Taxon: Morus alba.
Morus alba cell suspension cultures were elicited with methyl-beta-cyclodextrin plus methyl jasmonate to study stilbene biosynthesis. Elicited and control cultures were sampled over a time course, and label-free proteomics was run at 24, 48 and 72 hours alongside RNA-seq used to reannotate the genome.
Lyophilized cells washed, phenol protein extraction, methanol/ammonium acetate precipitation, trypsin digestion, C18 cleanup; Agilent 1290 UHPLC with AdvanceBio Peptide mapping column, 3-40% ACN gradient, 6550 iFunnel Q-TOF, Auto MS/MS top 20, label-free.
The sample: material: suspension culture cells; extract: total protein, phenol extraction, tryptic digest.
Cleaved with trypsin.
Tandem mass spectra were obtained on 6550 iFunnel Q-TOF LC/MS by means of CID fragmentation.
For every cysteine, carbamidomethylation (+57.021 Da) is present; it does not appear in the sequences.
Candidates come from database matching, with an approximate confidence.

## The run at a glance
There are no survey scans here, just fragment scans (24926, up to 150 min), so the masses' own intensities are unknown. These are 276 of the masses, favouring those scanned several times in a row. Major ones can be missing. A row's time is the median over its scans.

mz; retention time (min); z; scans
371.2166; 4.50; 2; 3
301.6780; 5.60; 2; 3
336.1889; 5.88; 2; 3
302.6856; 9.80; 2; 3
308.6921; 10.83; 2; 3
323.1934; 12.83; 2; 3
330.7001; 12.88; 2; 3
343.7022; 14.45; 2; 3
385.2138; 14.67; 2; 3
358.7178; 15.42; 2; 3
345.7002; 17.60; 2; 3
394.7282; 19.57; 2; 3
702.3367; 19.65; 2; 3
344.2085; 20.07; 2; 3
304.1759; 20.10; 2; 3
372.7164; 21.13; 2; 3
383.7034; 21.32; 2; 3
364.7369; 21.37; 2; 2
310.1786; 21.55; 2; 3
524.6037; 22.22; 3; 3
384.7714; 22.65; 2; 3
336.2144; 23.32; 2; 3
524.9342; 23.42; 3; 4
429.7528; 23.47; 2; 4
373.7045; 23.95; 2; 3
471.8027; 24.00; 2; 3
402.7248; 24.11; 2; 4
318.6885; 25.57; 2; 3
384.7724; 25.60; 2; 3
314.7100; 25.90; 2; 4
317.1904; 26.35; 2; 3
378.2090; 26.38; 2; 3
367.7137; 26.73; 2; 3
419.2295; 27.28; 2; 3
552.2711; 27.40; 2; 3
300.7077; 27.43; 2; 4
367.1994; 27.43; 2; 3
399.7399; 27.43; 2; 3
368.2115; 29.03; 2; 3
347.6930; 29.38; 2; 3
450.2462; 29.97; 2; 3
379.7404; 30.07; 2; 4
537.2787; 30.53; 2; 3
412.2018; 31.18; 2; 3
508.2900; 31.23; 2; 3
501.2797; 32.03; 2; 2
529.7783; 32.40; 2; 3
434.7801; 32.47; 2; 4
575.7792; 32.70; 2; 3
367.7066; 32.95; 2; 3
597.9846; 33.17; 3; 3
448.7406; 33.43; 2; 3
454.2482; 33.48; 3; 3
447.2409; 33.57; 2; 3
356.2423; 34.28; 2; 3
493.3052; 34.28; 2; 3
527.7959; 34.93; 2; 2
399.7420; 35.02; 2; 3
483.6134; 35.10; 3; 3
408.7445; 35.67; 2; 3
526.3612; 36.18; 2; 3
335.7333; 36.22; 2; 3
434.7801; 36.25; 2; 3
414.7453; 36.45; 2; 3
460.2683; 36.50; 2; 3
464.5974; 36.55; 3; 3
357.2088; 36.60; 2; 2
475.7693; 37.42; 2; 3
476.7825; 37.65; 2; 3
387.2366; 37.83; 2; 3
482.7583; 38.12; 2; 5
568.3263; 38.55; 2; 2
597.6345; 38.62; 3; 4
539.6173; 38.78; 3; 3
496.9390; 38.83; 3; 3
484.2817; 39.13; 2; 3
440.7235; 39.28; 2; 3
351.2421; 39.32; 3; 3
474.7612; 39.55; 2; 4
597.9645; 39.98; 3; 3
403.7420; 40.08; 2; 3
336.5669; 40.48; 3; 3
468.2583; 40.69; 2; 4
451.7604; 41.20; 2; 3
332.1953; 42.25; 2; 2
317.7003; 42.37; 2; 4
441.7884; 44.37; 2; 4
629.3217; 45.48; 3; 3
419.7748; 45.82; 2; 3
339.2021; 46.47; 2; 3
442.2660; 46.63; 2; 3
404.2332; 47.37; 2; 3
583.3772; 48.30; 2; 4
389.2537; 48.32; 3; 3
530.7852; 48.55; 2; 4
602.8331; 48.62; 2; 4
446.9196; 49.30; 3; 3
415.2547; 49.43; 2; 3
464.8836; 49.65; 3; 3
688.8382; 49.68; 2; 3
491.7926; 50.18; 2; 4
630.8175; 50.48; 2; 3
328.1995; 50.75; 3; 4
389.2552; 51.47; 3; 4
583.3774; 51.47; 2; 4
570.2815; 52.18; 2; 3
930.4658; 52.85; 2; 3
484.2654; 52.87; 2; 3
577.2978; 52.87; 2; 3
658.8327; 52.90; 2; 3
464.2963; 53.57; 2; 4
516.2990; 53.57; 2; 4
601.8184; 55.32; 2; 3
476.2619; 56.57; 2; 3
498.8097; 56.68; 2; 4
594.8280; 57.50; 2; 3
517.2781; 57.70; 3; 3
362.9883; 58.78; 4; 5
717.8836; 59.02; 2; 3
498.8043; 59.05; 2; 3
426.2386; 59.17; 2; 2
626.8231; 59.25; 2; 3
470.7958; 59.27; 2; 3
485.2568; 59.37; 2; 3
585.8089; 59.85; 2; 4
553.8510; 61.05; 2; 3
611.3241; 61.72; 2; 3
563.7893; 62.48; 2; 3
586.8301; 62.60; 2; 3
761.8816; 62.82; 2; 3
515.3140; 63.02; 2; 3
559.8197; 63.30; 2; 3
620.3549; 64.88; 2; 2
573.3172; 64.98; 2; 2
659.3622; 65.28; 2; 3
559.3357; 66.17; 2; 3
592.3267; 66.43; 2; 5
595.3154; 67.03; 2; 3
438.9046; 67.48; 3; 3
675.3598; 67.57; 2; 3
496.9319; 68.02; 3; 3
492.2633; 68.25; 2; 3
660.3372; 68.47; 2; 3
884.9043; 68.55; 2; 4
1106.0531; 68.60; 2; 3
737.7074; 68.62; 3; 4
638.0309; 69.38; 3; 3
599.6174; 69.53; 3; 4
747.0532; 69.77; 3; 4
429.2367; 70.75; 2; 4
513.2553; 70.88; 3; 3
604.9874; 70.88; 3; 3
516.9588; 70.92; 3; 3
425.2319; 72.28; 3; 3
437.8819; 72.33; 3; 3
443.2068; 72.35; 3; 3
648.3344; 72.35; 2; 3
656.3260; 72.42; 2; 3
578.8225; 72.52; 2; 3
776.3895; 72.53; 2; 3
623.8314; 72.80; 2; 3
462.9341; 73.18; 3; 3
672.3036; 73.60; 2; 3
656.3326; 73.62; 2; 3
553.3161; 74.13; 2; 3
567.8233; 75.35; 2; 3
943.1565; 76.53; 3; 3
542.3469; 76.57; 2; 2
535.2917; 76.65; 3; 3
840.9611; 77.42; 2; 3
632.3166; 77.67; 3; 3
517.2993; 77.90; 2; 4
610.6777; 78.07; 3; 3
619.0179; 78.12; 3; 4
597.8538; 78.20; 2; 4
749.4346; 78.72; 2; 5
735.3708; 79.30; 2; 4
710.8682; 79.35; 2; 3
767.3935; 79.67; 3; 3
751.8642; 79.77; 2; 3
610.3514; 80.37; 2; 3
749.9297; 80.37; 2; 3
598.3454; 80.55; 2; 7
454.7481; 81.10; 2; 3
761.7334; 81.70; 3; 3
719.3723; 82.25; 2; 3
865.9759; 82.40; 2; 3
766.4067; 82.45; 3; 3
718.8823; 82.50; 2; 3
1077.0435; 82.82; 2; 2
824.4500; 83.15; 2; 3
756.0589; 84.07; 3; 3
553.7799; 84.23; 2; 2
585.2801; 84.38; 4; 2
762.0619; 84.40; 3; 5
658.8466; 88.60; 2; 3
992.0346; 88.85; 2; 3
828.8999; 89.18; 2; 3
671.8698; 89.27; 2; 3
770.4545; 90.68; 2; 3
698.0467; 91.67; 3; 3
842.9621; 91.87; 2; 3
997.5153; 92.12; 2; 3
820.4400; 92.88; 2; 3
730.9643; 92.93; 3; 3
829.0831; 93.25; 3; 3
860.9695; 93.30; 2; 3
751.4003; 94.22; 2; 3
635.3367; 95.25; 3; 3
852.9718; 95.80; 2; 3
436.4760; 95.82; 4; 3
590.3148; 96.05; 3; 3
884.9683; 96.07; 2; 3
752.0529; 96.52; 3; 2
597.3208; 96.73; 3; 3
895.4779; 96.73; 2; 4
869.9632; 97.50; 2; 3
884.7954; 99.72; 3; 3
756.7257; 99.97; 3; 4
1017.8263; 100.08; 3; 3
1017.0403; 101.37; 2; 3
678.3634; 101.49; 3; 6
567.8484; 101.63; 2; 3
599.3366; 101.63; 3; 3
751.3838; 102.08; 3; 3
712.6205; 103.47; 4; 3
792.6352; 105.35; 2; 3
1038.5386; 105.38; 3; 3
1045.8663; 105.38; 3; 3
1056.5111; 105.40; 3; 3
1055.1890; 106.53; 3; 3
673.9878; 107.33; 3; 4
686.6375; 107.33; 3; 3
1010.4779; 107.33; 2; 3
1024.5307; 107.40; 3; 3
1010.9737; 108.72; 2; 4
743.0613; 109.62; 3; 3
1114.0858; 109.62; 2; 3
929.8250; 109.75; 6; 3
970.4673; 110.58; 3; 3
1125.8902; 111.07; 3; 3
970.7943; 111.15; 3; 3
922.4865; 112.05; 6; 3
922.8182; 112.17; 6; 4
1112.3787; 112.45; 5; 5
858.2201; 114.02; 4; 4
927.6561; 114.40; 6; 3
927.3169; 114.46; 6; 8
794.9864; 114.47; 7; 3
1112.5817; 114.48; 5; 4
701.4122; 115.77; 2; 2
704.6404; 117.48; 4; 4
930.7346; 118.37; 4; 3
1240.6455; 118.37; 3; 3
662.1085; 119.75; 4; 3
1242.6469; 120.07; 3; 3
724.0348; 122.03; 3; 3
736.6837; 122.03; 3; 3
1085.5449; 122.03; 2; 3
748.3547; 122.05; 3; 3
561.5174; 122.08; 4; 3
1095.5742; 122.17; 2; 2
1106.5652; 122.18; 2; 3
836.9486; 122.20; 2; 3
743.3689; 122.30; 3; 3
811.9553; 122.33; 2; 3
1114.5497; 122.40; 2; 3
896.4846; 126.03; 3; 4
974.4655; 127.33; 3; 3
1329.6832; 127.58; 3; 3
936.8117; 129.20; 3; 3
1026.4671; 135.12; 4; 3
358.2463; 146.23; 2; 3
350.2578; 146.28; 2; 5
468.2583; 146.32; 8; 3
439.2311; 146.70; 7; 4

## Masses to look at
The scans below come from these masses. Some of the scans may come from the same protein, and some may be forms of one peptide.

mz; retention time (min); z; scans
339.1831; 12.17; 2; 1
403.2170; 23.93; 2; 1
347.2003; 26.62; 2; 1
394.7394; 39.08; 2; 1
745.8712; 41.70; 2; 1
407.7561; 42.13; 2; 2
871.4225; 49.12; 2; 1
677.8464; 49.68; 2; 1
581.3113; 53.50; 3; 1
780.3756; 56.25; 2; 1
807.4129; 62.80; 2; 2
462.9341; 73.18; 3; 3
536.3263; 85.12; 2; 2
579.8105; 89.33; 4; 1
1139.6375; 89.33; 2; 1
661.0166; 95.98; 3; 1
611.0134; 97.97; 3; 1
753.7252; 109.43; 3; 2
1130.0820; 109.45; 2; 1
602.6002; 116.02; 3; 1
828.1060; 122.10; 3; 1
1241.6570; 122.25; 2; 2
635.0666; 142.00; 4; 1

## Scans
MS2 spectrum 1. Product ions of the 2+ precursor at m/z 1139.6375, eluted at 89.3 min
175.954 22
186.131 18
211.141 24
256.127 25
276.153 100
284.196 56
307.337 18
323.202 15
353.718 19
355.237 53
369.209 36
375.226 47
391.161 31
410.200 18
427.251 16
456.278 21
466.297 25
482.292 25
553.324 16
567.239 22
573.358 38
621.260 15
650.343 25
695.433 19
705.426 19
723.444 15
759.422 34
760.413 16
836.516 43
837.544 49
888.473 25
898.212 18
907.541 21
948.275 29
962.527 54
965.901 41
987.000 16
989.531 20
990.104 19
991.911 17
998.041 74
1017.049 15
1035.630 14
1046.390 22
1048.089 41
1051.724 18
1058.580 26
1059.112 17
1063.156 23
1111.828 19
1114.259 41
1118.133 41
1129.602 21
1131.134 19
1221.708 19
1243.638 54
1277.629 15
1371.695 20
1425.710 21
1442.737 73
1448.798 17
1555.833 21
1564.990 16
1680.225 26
Assigned peaks: [(276.153, "y2 +EK"), (375.226, "y3 +V"), (573.358, "y5 +VV"), (759.422, "y7 +GE"), (888.473, "y8 +E"), (1058.580, "y10 +GI"), (1129.602, "y11 +A"), (1243.638, "y12 +N"), (1371.695, "y13 +Q"), (1442.737, "y14 +A"), (1555.833, "y15 +I"), (962.527, "y19(2+)"), (998.041, "y20(2+) +A"), (284.196, "b3 +ALV"), (355.237, "b4 +A"), (723.444, "b8"), (836.516, "b9 +I"), (1035.630, "b11 +AQ"), (456.278, "y4-18"), (1425.710, "y14-17"), (989.531, "y20-17(2+)"), (705.426, "b8-18"), (1131.134, "prec-17(2+)"), (256.127, "PAS internal"), (427.251, "EVVV internal")]
Candidate: ALVAPASLIAQNAGIEGEVVVEK, very high
From: RuBisCO large subunit-binding protein subunit alpha (L484_007494, W9SAI5, Morus notabilis)

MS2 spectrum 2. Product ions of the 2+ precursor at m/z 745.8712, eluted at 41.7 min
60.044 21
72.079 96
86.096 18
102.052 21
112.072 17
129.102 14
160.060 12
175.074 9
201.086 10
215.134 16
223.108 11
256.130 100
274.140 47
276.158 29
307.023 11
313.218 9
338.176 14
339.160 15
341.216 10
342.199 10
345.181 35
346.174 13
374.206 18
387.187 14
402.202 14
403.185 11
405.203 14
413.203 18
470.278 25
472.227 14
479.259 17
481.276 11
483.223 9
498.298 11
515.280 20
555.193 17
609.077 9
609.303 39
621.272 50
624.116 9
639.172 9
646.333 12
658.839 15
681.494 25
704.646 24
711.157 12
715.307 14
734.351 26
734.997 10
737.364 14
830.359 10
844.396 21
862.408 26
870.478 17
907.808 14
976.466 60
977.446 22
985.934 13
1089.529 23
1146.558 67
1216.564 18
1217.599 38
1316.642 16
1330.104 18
Assigned peaks: none
Candidate: unknown

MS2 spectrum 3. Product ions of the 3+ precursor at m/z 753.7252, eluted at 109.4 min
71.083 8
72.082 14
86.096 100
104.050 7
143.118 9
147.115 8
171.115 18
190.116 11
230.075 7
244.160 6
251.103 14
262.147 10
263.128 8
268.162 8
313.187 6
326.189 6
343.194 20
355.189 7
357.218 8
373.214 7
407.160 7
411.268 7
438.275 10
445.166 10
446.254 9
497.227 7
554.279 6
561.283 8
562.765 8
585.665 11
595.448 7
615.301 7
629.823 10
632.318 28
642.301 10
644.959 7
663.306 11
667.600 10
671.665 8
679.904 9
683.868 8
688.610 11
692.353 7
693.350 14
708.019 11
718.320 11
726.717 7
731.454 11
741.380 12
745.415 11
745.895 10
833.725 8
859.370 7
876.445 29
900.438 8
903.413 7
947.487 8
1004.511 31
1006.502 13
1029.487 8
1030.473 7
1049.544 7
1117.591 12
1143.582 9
Assigned peaks: [(147.115, "y1 +K"), (446.254, "y4 +AID"), (561.283, "y5 +D"), (632.318, "y6 +A"), (745.415, "y7 +I"), (373.214, "y7(2+)"), (876.445, "y8 +M"), (947.487, "y9 +A"), (1004.511, "y10 +G"), (1117.591, "y11 +I"), (171.115, "b2 +AV"), (343.194, "b4 +AT"), (900.438, "b10"), (1029.487, "b11 +E"), (357.218, "y3-18"), (615.301, "y6-17"), (438.275, "b5-18"), (143.118, "a2"), (230.075, "ND internal"), (72.082, "immonium V"), (86.096, "immonium L/I")]
Candidate: AVATISAGNDELIGAMIADAIDK, very high
From: RuBisCO large subunit-binding protein subunit alpha (L484_007494, W9SAI5, Morus notabilis)

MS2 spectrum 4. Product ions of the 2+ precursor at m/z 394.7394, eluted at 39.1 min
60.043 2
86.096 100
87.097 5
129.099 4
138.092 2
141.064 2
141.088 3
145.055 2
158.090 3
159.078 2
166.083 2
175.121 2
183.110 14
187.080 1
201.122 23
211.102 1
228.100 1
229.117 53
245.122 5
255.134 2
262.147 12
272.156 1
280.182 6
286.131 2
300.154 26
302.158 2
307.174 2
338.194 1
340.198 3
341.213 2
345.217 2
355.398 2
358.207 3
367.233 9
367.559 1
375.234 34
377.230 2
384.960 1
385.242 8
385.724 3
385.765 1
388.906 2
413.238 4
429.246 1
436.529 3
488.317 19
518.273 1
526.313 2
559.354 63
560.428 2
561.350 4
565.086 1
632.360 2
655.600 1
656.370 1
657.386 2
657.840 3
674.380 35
Assigned peaks: [(175.121, "y1 +R"), (262.147, "y2 +S"), (375.234, "y3 +L"), (488.317, "y4 +L"), (559.354, "y5 +A"), (280.182, "y5(2+)"), (674.380, "y6 +D"), (229.117, "b2 +LD"), (300.154, "b3 +A"), (413.238, "b4 +L"), (158.090, "y1-17"), (245.122, "y2-17"), (358.207, "y3-17"), (656.370, "y6-18"), (201.122, "a2"), (385.242, "a4"), (385.724, "prec-17(2+)"), (86.096, "immonium L/I"), (87.097, "immonium L/I M+1")]
Candidate: LDALLSR via the M+1 peak, very high
From: UTP--glucose-1-phosphate uridylyltransferase (L484_007784, W9S3E1, Morus notabilis)

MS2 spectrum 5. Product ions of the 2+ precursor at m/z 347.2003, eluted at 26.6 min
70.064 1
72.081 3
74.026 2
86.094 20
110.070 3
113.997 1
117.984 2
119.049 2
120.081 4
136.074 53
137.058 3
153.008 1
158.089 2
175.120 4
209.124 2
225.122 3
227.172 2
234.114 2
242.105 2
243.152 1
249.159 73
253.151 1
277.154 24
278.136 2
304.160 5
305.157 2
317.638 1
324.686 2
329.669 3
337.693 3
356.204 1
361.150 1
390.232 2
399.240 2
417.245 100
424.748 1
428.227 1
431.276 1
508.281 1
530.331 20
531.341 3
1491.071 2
Assigned peaks: none
Candidate: no confident match

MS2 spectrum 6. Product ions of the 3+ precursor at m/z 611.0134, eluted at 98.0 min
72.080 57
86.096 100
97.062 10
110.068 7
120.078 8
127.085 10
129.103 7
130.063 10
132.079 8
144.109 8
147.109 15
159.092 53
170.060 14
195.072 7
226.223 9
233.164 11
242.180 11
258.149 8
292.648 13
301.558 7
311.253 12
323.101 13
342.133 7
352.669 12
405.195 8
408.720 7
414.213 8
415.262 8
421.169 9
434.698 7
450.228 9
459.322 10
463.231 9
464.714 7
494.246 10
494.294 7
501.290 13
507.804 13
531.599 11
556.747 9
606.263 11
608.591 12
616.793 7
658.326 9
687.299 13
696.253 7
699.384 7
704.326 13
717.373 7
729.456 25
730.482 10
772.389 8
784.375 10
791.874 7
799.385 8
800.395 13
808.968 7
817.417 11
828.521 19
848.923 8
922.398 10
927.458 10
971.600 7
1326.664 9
Assigned peaks: [(729.456, "y6"), (828.521, "y7 +V"), (507.804, "y8(2+) +W"), (704.326, "b6"), (817.417, "b7 +L"), (687.299, "b6-17"), (233.164, "a2"), (414.213, "NLW internal"), (72.080, "immonium V"), (86.096, "immonium L/I"), (120.078, "immonium F"), (159.092, "immonium W")]
Candidate: IFNTNNLWVNLK[Carbamyl]AIK, very low or IFNTNNLWVNLKAIK[Carbamyl], very low
Same sequence; the site is what is uncertain.
From: UTP--glucose-1-phosphate uridylyltransferase (L484_007784, W9S3E1, Morus notabilis), if the peptide is right

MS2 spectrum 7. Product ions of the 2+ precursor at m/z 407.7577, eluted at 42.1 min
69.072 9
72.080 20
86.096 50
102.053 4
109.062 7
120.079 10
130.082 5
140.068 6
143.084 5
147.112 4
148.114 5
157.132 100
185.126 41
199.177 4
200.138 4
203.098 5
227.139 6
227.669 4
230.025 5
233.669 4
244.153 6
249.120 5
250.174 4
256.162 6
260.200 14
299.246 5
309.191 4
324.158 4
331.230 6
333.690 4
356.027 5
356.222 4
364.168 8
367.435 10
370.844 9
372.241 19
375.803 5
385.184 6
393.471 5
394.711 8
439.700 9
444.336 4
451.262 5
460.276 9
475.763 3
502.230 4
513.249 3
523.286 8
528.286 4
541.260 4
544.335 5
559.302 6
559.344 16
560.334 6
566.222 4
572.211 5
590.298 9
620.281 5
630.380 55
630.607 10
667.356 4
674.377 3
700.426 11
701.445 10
Assigned peaks: [(147.112, "y1 +K"), (260.200, "y2 +L"), (331.230, "y3 +A"), (559.344, "y5 +DL"), (630.380, "y6 +A"), (372.241, "y7(2+) +L"), (185.126, "b2 +AL"), (256.162, "b3 +A"), (157.132, "a2"), (86.096, "immonium L/I")]
Candidate: ALADLALK, very high
From: Glycosyltransferase (L484_018518, W9SSJ3, Morus notabilis)

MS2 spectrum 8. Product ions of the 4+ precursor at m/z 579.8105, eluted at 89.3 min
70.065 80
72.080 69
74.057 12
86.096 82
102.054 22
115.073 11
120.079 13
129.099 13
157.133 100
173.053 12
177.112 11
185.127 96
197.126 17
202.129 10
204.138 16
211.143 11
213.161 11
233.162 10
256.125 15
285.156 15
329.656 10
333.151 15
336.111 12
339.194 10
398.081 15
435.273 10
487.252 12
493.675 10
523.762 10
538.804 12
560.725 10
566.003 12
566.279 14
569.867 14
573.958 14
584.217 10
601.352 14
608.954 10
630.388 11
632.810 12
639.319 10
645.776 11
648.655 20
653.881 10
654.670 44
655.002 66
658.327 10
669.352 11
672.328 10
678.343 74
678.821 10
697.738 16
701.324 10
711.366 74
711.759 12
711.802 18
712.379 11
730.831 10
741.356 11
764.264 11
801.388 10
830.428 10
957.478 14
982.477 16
Assigned peaks: none
Candidate: no reliable match

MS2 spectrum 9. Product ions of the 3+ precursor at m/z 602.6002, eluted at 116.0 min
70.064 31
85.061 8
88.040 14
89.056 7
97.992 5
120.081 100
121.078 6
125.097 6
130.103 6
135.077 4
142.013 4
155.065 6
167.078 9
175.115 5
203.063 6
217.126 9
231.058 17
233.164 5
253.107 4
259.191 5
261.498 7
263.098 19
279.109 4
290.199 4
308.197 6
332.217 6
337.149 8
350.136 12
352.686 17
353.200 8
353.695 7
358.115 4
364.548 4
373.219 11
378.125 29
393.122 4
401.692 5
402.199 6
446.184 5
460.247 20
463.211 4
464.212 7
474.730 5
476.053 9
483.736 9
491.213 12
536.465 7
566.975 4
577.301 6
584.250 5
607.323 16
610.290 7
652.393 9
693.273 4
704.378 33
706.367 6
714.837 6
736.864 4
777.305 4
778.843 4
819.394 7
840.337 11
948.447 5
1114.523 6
Assigned peaks: [(373.219, "y3 +PTR"), (460.247, "y4 +S"), (607.323, "y5 +F"), (704.378, "y6 +P"), (352.686, "y6(2+)"), (819.394, "y7 +D"), (483.736, "y8(2+) +F"), (714.837, "y12(2+)"), (231.058, "b2 +DD"), (378.125, "b3 +F"), (491.213, "b4 +L"), (693.273, "b6 +SD"), (840.337, "b7 +F"), (401.692, "y7-17(2+)"), (948.447, "y8-18"), (474.730, "y8-18(2+)"), (88.040, "a1"), (203.063, "a2"), (350.136, "a3"), (70.064, "immonium P"), (120.081, "immonium F")]
Candidate: DDFLSDFFDPFSPTR, high
From: SHSP domain-containing protein (L484_001270, W9T1J8, Morus notabilis)

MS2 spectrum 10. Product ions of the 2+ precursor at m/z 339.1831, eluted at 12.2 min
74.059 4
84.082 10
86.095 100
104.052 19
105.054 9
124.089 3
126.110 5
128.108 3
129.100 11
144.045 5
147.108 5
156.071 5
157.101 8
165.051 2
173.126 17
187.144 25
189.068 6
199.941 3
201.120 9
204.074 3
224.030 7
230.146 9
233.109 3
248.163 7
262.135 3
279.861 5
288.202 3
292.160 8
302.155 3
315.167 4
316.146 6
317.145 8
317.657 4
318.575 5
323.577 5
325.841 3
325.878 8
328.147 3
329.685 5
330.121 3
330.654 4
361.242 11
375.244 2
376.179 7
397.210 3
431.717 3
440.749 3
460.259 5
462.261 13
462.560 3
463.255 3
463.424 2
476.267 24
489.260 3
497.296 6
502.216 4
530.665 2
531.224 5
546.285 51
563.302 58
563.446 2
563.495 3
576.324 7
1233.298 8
Assigned peaks: none
Candidate: unassigned

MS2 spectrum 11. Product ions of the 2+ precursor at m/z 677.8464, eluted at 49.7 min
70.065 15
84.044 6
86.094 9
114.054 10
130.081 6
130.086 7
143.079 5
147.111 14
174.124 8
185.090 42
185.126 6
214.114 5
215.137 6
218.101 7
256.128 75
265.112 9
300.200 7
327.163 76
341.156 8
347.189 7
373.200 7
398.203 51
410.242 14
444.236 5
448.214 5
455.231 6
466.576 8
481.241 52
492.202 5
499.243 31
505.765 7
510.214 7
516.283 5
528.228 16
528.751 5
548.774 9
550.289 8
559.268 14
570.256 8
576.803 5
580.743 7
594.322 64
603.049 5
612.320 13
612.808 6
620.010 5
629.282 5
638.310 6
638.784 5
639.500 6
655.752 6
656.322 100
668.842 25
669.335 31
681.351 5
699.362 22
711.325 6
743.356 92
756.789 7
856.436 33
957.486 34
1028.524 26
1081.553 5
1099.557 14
Assigned peaks: [(147.111, "y1 +K"), (347.189, "y3 +AE"), (559.268, "y5 +PD"), (656.322, "y6 +P"), (743.356, "y7 +S"), (856.436, "y8 +L"), (957.486, "y9 +T"), (1028.524, "y10 +A"), (1099.557, "y11 +A"), (550.289, "y11(2+)"), (114.054, "b1 +[Acetyl]-A"), (185.090, "b2 +A"), (256.128, "b3 +A"), (327.163, "b4 +A"), (398.203, "b5 +A"), (499.243, "b6 +T"), (699.362, "b8 +LS"), (130.086, "y1-17"), (638.310, "y6-18"), (505.765, "y10-18(2+)"), (1081.553, "y11-18"), (576.803, "y12-18(2+)"), (612.320, "y13-18(2+)"), (612.808, "y13-17(2+)"), (481.241, "b6-18"), (594.322, "b7-18"), (681.351, "b8-18"), (668.842, "prec-18(2+)"), (669.335, "prec-17(2+)"), (143.079, "AA internal"), (215.137, "TL internal"), (510.214, "PPDAE internal"), (70.065, "immonium P"), (84.044, "immonium E-18"), (86.094, "immonium L/I")]
Candidate: [Acetyl]-AAAAATLSPPDAEK, very high
From: UTP--glucose-1-phosphate uridylyltransferase (L484_007784, W9S3E1, Morus notabilis)

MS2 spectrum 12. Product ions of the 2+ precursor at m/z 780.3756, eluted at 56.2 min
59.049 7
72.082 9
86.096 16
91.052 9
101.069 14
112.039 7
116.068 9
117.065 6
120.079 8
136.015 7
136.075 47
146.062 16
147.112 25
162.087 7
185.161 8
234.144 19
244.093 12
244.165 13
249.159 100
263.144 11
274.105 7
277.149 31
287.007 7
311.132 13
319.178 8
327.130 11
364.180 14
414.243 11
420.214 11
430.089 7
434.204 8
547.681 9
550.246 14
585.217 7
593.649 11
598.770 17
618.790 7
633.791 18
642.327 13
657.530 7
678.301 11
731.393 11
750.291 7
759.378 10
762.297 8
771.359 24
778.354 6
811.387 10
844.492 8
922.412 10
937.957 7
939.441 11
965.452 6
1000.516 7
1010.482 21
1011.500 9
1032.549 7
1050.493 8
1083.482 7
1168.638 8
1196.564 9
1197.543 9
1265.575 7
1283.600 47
Assigned peaks: [(147.112, "y1 +K"), (234.144, "y2 +S"), (420.214, "y3 +W"), (811.387, "y6 +YVE"), (939.441, "y7 +Q"), (1010.482, "y8 +A"), (1196.564, "y10 +GE"), (598.770, "y10(2+)"), (1283.600, "y11 +S"), (277.149, "b2 +YL"), (364.180, "b3 +S"), (550.246, "b5 +GE"), (922.412, "y7-17"), (1265.575, "y11-18"), (633.791, "y11-17(2+)"), (249.159, "a2"), (771.359, "prec-18(2+)"), (72.082, "immonium V"), (86.096, "immonium L/I"), (101.069, "immonium Q"), (136.075, "immonium Y")]
Candidate: YLSGEAQYVEWSK, very high
From: UTP--glucose-1-phosphate uridylyltransferase (L484_007784, W9S3E1, Morus notabilis)

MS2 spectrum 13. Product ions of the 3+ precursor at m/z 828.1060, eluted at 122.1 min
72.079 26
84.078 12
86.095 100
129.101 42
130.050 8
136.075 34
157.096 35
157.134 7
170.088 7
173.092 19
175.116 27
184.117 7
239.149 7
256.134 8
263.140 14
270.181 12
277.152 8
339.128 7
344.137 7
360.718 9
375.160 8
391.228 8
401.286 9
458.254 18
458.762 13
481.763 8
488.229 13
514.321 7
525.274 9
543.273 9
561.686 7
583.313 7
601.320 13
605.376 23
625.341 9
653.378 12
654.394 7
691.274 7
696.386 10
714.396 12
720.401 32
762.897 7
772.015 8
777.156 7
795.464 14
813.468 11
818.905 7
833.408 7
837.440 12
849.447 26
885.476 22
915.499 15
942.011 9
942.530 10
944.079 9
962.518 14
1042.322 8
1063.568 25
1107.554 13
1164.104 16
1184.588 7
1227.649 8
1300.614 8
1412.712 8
Assigned peaks: [(175.116, "y1 +R"), (401.286, "y3 +II"), (605.376, "y5 +GF"), (720.401, "y6 +D"), (849.447, "y7 +E"), (962.518, "y8 +L"), (481.763, "y8(2+)"), (1063.568, "y9 +T"), (173.092, "b2 +AT"), (488.229, "b5 +SDL"), (601.320, "b6 +L"), (714.396, "b7 +L"), (813.468, "b8 +V"), (762.897, "y13-17(2+)"), (583.313, "b6-18"), (696.386, "b7-18"), (795.464, "b8-18"), (277.152, "LY internal"), (72.079, "immonium V"), (86.095, "immonium L/I"), (136.075, "immonium Y")]
Candidate: ATSDLLLVQSDLYTLEDGFIIR, very high
From: UTP--glucose-1-phosphate uridylyltransferase (L484_007784, W9S3E1, Morus notabilis)

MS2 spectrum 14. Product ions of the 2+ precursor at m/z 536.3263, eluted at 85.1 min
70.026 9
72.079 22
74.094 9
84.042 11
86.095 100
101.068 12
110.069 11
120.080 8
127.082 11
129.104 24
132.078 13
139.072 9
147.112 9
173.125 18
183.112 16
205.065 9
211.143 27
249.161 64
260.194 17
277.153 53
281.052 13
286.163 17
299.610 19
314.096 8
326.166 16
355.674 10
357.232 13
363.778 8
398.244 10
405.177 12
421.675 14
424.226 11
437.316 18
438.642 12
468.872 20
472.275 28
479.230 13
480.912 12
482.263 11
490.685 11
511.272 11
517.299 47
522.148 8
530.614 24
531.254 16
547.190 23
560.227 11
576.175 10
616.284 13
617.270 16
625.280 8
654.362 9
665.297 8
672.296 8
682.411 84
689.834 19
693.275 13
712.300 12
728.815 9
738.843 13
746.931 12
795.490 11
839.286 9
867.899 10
Assigned peaks: [(147.112, "y1 +K"), (260.194, "y2 +L"), (472.275, "y4 +PD"), (682.411, "y6 +PL"), (795.490, "y7 +I"), (398.244, "y7(2+)"), (277.153, "b2 +IY"), (249.161, "a2"), (326.166, "LPD internal"), (86.095, "immonium L/I")]
Candidate: IYIPLPDLK, very high
From: Vacuolar protein sorting-associated protein 4 (L484_022368, W9QRN7, Morus notabilis)

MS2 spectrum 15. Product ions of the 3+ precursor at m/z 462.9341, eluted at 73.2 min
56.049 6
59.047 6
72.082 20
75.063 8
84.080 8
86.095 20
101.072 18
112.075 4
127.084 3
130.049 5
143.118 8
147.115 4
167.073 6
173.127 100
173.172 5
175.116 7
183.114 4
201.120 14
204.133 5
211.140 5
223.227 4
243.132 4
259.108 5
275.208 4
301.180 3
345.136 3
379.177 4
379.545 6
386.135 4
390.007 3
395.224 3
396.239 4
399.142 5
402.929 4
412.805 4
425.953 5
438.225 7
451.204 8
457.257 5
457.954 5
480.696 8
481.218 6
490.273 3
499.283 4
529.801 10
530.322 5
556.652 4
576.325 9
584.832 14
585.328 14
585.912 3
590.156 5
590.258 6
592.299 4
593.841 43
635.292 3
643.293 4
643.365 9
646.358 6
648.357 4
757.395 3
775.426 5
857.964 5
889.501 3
Assigned peaks: [(147.115, "y1 +K"), (275.208, "y2 +K"), (775.426, "y6"), (529.801, "y9(2+) +GLI"), (593.841, "y10(2+) +Q"), (643.365, "y11(2+) +V"), (201.120, "b2 +TV"), (499.283, "b5 +QGL"), (757.395, "y6-18"), (584.832, "y10-18(2+)"), (585.328, "y10-17(2+)"), (183.114, "b2-18"), (173.127, "a2"), (457.257, "prec-17(3+)"), (243.132, "IE internal"), (72.082, "immonium V"), (84.080, "immonium K-17"), (86.095, "immonium L/I"), (101.072, "immonium Q")]
Candidate: TVQGLIEELEKK, very high
From: RuBisCO large subunit-binding protein subunit alpha (L484_007494, W9SAI5, Morus notabilis)

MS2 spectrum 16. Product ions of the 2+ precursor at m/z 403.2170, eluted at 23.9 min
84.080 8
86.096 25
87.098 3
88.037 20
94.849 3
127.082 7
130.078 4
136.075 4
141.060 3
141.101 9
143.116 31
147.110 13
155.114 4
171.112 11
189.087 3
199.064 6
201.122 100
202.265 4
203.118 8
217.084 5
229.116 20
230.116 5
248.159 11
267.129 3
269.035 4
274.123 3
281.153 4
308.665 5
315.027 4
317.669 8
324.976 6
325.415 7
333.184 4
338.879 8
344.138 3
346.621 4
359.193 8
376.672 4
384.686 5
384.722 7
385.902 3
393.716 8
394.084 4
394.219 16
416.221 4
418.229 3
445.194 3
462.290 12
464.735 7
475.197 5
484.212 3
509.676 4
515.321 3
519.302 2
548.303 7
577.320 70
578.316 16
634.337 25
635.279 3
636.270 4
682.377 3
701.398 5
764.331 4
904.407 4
Assigned peaks: [(147.110, "y1 +K"), (248.159, "y2 +T"), (462.290, "y4 +TI"), (577.320, "y5 +D"), (229.116, "b2 +DI"), (445.194, "b4 +DT"), (201.122, "a2"), (394.219, "prec-18(2+)"), (84.080, "immonium K-17"), (86.096, "immonium L/I"), (87.098, "immonium L/I M+1")]
Candidate: DIDTITK, high
From: ATP synthase subunit O (L484_012522, W9QMG5, Morus notabilis)

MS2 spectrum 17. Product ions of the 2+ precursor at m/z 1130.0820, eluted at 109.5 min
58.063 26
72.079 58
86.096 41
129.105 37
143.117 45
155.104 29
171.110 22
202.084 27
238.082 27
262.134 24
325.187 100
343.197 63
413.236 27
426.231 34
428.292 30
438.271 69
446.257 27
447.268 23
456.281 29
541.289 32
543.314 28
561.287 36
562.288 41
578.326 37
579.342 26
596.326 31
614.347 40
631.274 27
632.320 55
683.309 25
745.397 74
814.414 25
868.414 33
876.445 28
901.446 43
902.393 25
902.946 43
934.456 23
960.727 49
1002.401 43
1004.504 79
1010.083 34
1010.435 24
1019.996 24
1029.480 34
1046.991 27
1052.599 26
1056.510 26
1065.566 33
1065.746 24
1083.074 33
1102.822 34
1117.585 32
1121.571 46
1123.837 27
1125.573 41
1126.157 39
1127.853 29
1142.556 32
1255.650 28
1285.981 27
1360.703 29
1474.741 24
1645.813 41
The same neutral mass as scan 3, at another charge and at about the same time. Shared peaks include that scan's b4, b11, y4, y5, y6, y8, y10 and y11.
Assigned peaks: [(446.257, "y4"), (561.287, "y5 +D"), (632.320, "y6 +A"), (745.397, "y7 +I"), (876.445, "y8 +M"), (1004.504, "y10 +GA"), (1117.585, "y11 +I"), (1474.741, "y14 +DEL"), (1645.813, "y16 +GN"), (171.110, "b2 +AV"), (343.197, "b4 +AT"), (456.281, "b5 +I"), (543.314, "b6 +S"), (614.347, "b7 +A"), (1029.480, "b11"), (1142.556, "b12 +L"), (1255.650, "b13 +I"), (814.414, "y16-18(2+)"), (325.187, "b4-18"), (438.271, "b5-18"), (143.117, "a2"), (1121.571, "prec-17(2+)"), (413.236, "ELIG internal"), (72.079, "immonium V"), (86.096, "immonium L/I")]
Candidate: AVATISAGNDELIGAMIADAIDK, very high
From: RuBisCO large subunit-binding protein subunit alpha (L484_007494, W9SAI5, Morus notabilis)

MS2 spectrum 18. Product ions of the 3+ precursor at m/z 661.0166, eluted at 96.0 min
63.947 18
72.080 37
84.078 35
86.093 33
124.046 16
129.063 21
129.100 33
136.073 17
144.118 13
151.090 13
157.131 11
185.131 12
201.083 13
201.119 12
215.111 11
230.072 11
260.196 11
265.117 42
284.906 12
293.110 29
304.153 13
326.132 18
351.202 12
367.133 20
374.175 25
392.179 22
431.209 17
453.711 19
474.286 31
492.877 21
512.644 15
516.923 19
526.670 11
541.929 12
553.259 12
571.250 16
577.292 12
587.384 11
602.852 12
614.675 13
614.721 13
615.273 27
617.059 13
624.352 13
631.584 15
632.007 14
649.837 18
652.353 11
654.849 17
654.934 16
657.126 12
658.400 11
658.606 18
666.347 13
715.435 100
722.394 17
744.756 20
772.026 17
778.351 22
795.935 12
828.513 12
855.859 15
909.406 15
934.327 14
Assigned peaks: none
Candidate: none found

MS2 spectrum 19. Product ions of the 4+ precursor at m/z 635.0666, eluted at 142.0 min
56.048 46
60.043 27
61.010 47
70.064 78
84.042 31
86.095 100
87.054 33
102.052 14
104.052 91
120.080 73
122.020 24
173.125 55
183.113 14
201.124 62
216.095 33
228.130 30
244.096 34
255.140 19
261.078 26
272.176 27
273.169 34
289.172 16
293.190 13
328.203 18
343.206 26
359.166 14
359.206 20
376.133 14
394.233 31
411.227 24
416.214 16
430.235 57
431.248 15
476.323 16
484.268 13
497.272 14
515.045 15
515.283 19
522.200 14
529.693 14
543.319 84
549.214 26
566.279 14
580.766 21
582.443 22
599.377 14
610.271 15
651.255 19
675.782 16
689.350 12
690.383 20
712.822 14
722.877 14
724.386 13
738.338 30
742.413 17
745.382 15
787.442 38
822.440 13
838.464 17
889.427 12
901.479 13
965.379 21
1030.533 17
Assigned peaks: [(272.176, "y2 +PR"), (343.206, "y3 +A"), (430.235, "y4 +S"), (543.319, "y5 +L"), (690.383, "y6 +F"), (787.442, "y7 +P"), (394.233, "y7(2+)"), (901.479, "y8 +N"), (1030.533, "y9 +E"), (201.124, "b2 +SL"), (416.214, "b4 +SQ"), (515.283, "b5 +V"), (742.413, "b7 +LN"), (255.140, "y2-17"), (889.427, "y15-18(2+)"), (183.113, "b2-18"), (497.272, "b5-18"), (724.386, "b7-18"), (838.464, "b8-17"), (60.043, "a1"), (522.200, "MDQF internal"), (70.064, "immonium P"), (86.095, "immonium L/I"), (87.054, "immonium N"), (104.052, "immonium M"), (120.080, "immonium F")]
Candidate: SLSQVLNLMDQFMENPFLSAPR, very high
From: SHSP domain-containing protein (L484_001270, W9T1J8, Morus notabilis)

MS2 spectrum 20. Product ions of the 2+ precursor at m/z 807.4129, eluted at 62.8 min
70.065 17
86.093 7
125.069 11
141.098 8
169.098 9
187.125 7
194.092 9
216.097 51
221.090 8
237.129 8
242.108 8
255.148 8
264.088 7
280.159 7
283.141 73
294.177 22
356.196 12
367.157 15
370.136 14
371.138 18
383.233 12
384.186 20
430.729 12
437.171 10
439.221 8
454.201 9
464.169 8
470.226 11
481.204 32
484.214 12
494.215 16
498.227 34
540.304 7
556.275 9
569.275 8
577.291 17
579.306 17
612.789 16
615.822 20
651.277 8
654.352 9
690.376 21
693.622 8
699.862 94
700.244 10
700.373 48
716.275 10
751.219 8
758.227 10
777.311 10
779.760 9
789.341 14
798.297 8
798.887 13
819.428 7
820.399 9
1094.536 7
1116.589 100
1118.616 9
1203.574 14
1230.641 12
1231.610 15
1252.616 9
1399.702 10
Assigned peaks: [(294.177, "y2 +FK"), (577.291, "y5 +GPE"), (690.376, "y6 +L"), (819.428, "y7 +E"), (1116.589, "y10 +PSI"), (1230.641, "y11 +N"), (615.822, "y11(2+)"), (699.862, "y13(2+) +PA"), (216.097, "b2 +TN"), (384.186, "b4 +PA"), (498.227, "b5 +N"), (1094.536, "b11"), (367.157, "b4-17"), (481.204, "b5-17"), (798.887, "prec-17(2+)"), (70.065, "immonium P"), (86.093, "immonium L/I")]
Candidate: TNPANPSIELGPEFK, very high
From: UTP--glucose-1-phosphate uridylyltransferase (L484_007784, W9S3E1, Morus notabilis)

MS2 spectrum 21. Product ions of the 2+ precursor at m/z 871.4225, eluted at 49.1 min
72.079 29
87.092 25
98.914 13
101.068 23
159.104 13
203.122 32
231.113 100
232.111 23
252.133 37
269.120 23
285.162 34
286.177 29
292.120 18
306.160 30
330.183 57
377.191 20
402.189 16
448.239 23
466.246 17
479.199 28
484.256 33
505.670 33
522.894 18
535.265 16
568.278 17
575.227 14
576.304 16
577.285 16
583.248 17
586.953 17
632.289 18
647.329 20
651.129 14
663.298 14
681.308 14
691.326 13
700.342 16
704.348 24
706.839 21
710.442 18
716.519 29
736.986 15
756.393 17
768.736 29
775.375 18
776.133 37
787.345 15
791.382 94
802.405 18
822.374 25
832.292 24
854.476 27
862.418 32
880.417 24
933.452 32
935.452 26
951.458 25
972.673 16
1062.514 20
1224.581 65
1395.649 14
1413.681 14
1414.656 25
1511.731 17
Assigned peaks: [(306.160, "y2 +MR"), (377.191, "y3 +A"), (448.239, "y4 +A"), (647.329, "y7 +AGA"), (704.348, "y8 +G"), (791.382, "y9 +S"), (862.418, "y10 +A"), (933.452, "y11 +A"), (1224.581, "y13 +YQ"), (706.839, "y15(2+) +ST"), (1511.731, "y16 +V"), (231.113, "b2 +MV"), (330.183, "b3 +V"), (880.417, "b8"), (951.458, "b9 +A"), (1395.649, "y15-17"), (203.122, "a2"), (286.177, "VVS internal"), (72.079, "immonium V")]
Candidate: MVVSTYQAASGAGAAAMR, very high
From: aspartate-semialdehyde dehydrogenase (L484_005522, W9R0S2, Morus notabilis)

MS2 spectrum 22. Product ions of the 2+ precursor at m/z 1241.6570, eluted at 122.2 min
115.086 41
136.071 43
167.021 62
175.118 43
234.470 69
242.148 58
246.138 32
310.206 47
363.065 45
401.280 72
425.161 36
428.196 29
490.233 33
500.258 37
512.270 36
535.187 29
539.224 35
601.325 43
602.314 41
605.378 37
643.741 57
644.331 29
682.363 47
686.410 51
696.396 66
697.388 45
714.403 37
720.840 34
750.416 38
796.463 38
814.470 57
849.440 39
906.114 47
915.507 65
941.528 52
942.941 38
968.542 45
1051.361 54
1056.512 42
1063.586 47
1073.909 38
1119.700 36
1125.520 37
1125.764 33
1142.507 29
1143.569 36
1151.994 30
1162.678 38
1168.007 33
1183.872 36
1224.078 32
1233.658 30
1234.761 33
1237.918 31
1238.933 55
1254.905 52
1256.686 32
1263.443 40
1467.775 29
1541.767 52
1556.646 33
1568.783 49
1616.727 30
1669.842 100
Same neutral mass as scan 13, at another charge and at about the same time. Shared peaks include scan 13's b6, b7, y1, y3, y5, y7 and y9.
Assigned peaks: [(175.118, "y1 +R"), (401.280, "y3 +II"), (605.378, "y5 +GF"), (849.440, "y7 +ED"), (1063.586, "y9 +TL"), (1541.767, "y13"), (1669.842, "y14 +Q"), (601.325, "b6"), (714.403, "b7 +L"), (941.528, "b9 +VQ"), (1143.569, "b11 +SD"), (1256.686, "b12 +L"), (696.396, "b7-18"), (686.410, "a7")]
Candidate: ATSDLLLVQSDLYTLEDGFIIR, very high
From: UTP--glucose-1-phosphate uridylyltransferase (L484_007784, W9S3E1, Morus notabilis)

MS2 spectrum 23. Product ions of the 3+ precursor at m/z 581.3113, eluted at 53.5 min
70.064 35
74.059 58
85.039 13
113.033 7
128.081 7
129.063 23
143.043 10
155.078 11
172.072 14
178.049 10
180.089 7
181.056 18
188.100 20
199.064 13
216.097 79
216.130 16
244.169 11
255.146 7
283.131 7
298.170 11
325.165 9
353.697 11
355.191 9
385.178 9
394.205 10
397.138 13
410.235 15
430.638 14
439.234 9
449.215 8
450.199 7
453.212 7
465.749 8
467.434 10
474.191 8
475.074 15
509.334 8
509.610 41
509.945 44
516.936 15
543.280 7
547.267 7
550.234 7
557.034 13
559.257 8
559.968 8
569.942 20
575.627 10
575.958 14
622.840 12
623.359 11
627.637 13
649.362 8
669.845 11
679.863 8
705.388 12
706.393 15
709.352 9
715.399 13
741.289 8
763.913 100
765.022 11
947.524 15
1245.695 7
Compared with scan 20, this peptide measures about 128.10 Da heavier. Shared peaks include that scan's b2. Shifted by that mass, divided by the ion's charge: scan 20's y5 to 705.388 (y6 here), y7 to 947.524 (y8 here), y11(2+) to 679.863 (y12(2+) here), y13(2+) to 763.913 (y14(2+) here).
Assigned peaks: [(74.059, "y1(2+) +K"), (705.388, "y6"), (947.524, "y8 +EL"), (622.840, "y11(2+) +PSI"), (679.863, "y12(2+) +N"), (715.399, "y13(2+) +A"), (763.913, "y14(2+) +P"), (509.610, "y14(3+)"), (216.097, "b2 +TN"), (465.749, "y8-17(2+)"), (706.393, "y13-18(2+)"), (188.100, "a2"), (575.627, "prec-17(3+)"), (70.064, "immonium P"), (509.945, "y14(3+) M+1"), (575.958, "prec-17(3+) M+1")]
Candidate: TNPANPSIELGPEFKK, high
From: UTP--glucose-1-phosphate uridylyltransferase (L484_007784, W9S3E1, Morus notabilis)

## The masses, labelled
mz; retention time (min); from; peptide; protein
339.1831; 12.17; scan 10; unassigned; -
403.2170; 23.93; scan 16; DIDTITK; ATP synthase subunit O (W9QMG5)
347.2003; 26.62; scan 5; unassigned; -
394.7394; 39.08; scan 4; LDALLSR via the M+1 peak; UTP--glucose-1-phosphate uridylyltransferase (W9S3E1)
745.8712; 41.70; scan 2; unassigned; -
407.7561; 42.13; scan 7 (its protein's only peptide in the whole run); ALADLALK; Glycosyltransferase (W9SSJ3) (rests on one peptide)
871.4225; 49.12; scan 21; MVVSTYQAASGAGAAAMR; aspartate-semialdehyde dehydrogenase (W9R0S2)
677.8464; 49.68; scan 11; [Acetyl]-AAAAATLSPPDAEK; UTP--glucose-1-phosphate uridylyltransferase (W9S3E1)
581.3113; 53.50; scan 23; TNPANPSIELGPEFKK; UTP--glucose-1-phosphate uridylyltransferase (W9S3E1)
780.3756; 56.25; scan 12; YLSGEAQYVEWSK; UTP--glucose-1-phosphate uridylyltransferase (W9S3E1)
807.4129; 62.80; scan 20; TNPANPSIELGPEFK; UTP--glucose-1-phosphate uridylyltransferase (W9S3E1)
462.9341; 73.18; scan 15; TVQGLIEELEKK; RuBisCO large subunit-binding protein subunit alpha (W9SAI5)
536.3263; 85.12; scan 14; IYIPLPDLK; Vacuolar protein sorting-associated protein 4 (W9QRN7)
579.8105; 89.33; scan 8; unassigned; -
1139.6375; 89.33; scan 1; ALVAPASLIAQNAGIEGEVVVEK; RuBisCO large subunit-binding protein subunit alpha (W9SAI5)
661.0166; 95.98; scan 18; unassigned; -
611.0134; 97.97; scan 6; IFNTNNLWVNLK[Carbamyl]AIK (only a guess); UTP--glucose-1-phosphate uridylyltransferase (W9S3E1), if the peptide is right
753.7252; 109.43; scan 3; AVATISAGNDELIGAMIADAIDK; RuBisCO large subunit-binding protein subunit alpha (W9SAI5)
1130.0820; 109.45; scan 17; AVATISAGNDELIGAMIADAIDK; RuBisCO large subunit-binding protein subunit alpha (W9SAI5)
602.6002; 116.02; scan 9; DDFLSDFFDPFSPTR; SHSP domain-containing protein (W9T1J8)
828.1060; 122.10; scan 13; ATSDLLLVQSDLYTLEDGFIIR; UTP--glucose-1-phosphate uridylyltransferase (W9S3E1)
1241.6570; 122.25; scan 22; ATSDLLLVQSDLYTLEDGFIIR; UTP--glucose-1-phosphate uridylyltransferase (W9S3E1)
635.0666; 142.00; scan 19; SLSQVLNLMDQFMENPFLSAPR; SHSP domain-containing protein (W9T1J8)

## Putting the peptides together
- Scans 1, 3, 15 and 17: 3 peptides of RuBisCO large subunit-binding protein subunit alpha (L484_007494, W9SAI5, Morus notabilis). These scans cover residues 166-177, 189-211 and 491-513 of its 585 residues.
- Scans 4, 11, 12, 13, 20, 22 and 23: 6 peptides of UTP--glucose-1-phosphate uridylyltransferase (L484_007784, W9S3E1, Morus notabilis). These scans cover residues 2-15, 44-56, 213-219, 369-390 and 395-410 of its 688 residues. Scan 6 may belong here too.
- Scans 9 and 19: 2 peptides of SHSP domain-containing protein (L484_001270, W9T1J8, Morus notabilis). These scans cover residues 73-109 of its 217 residues.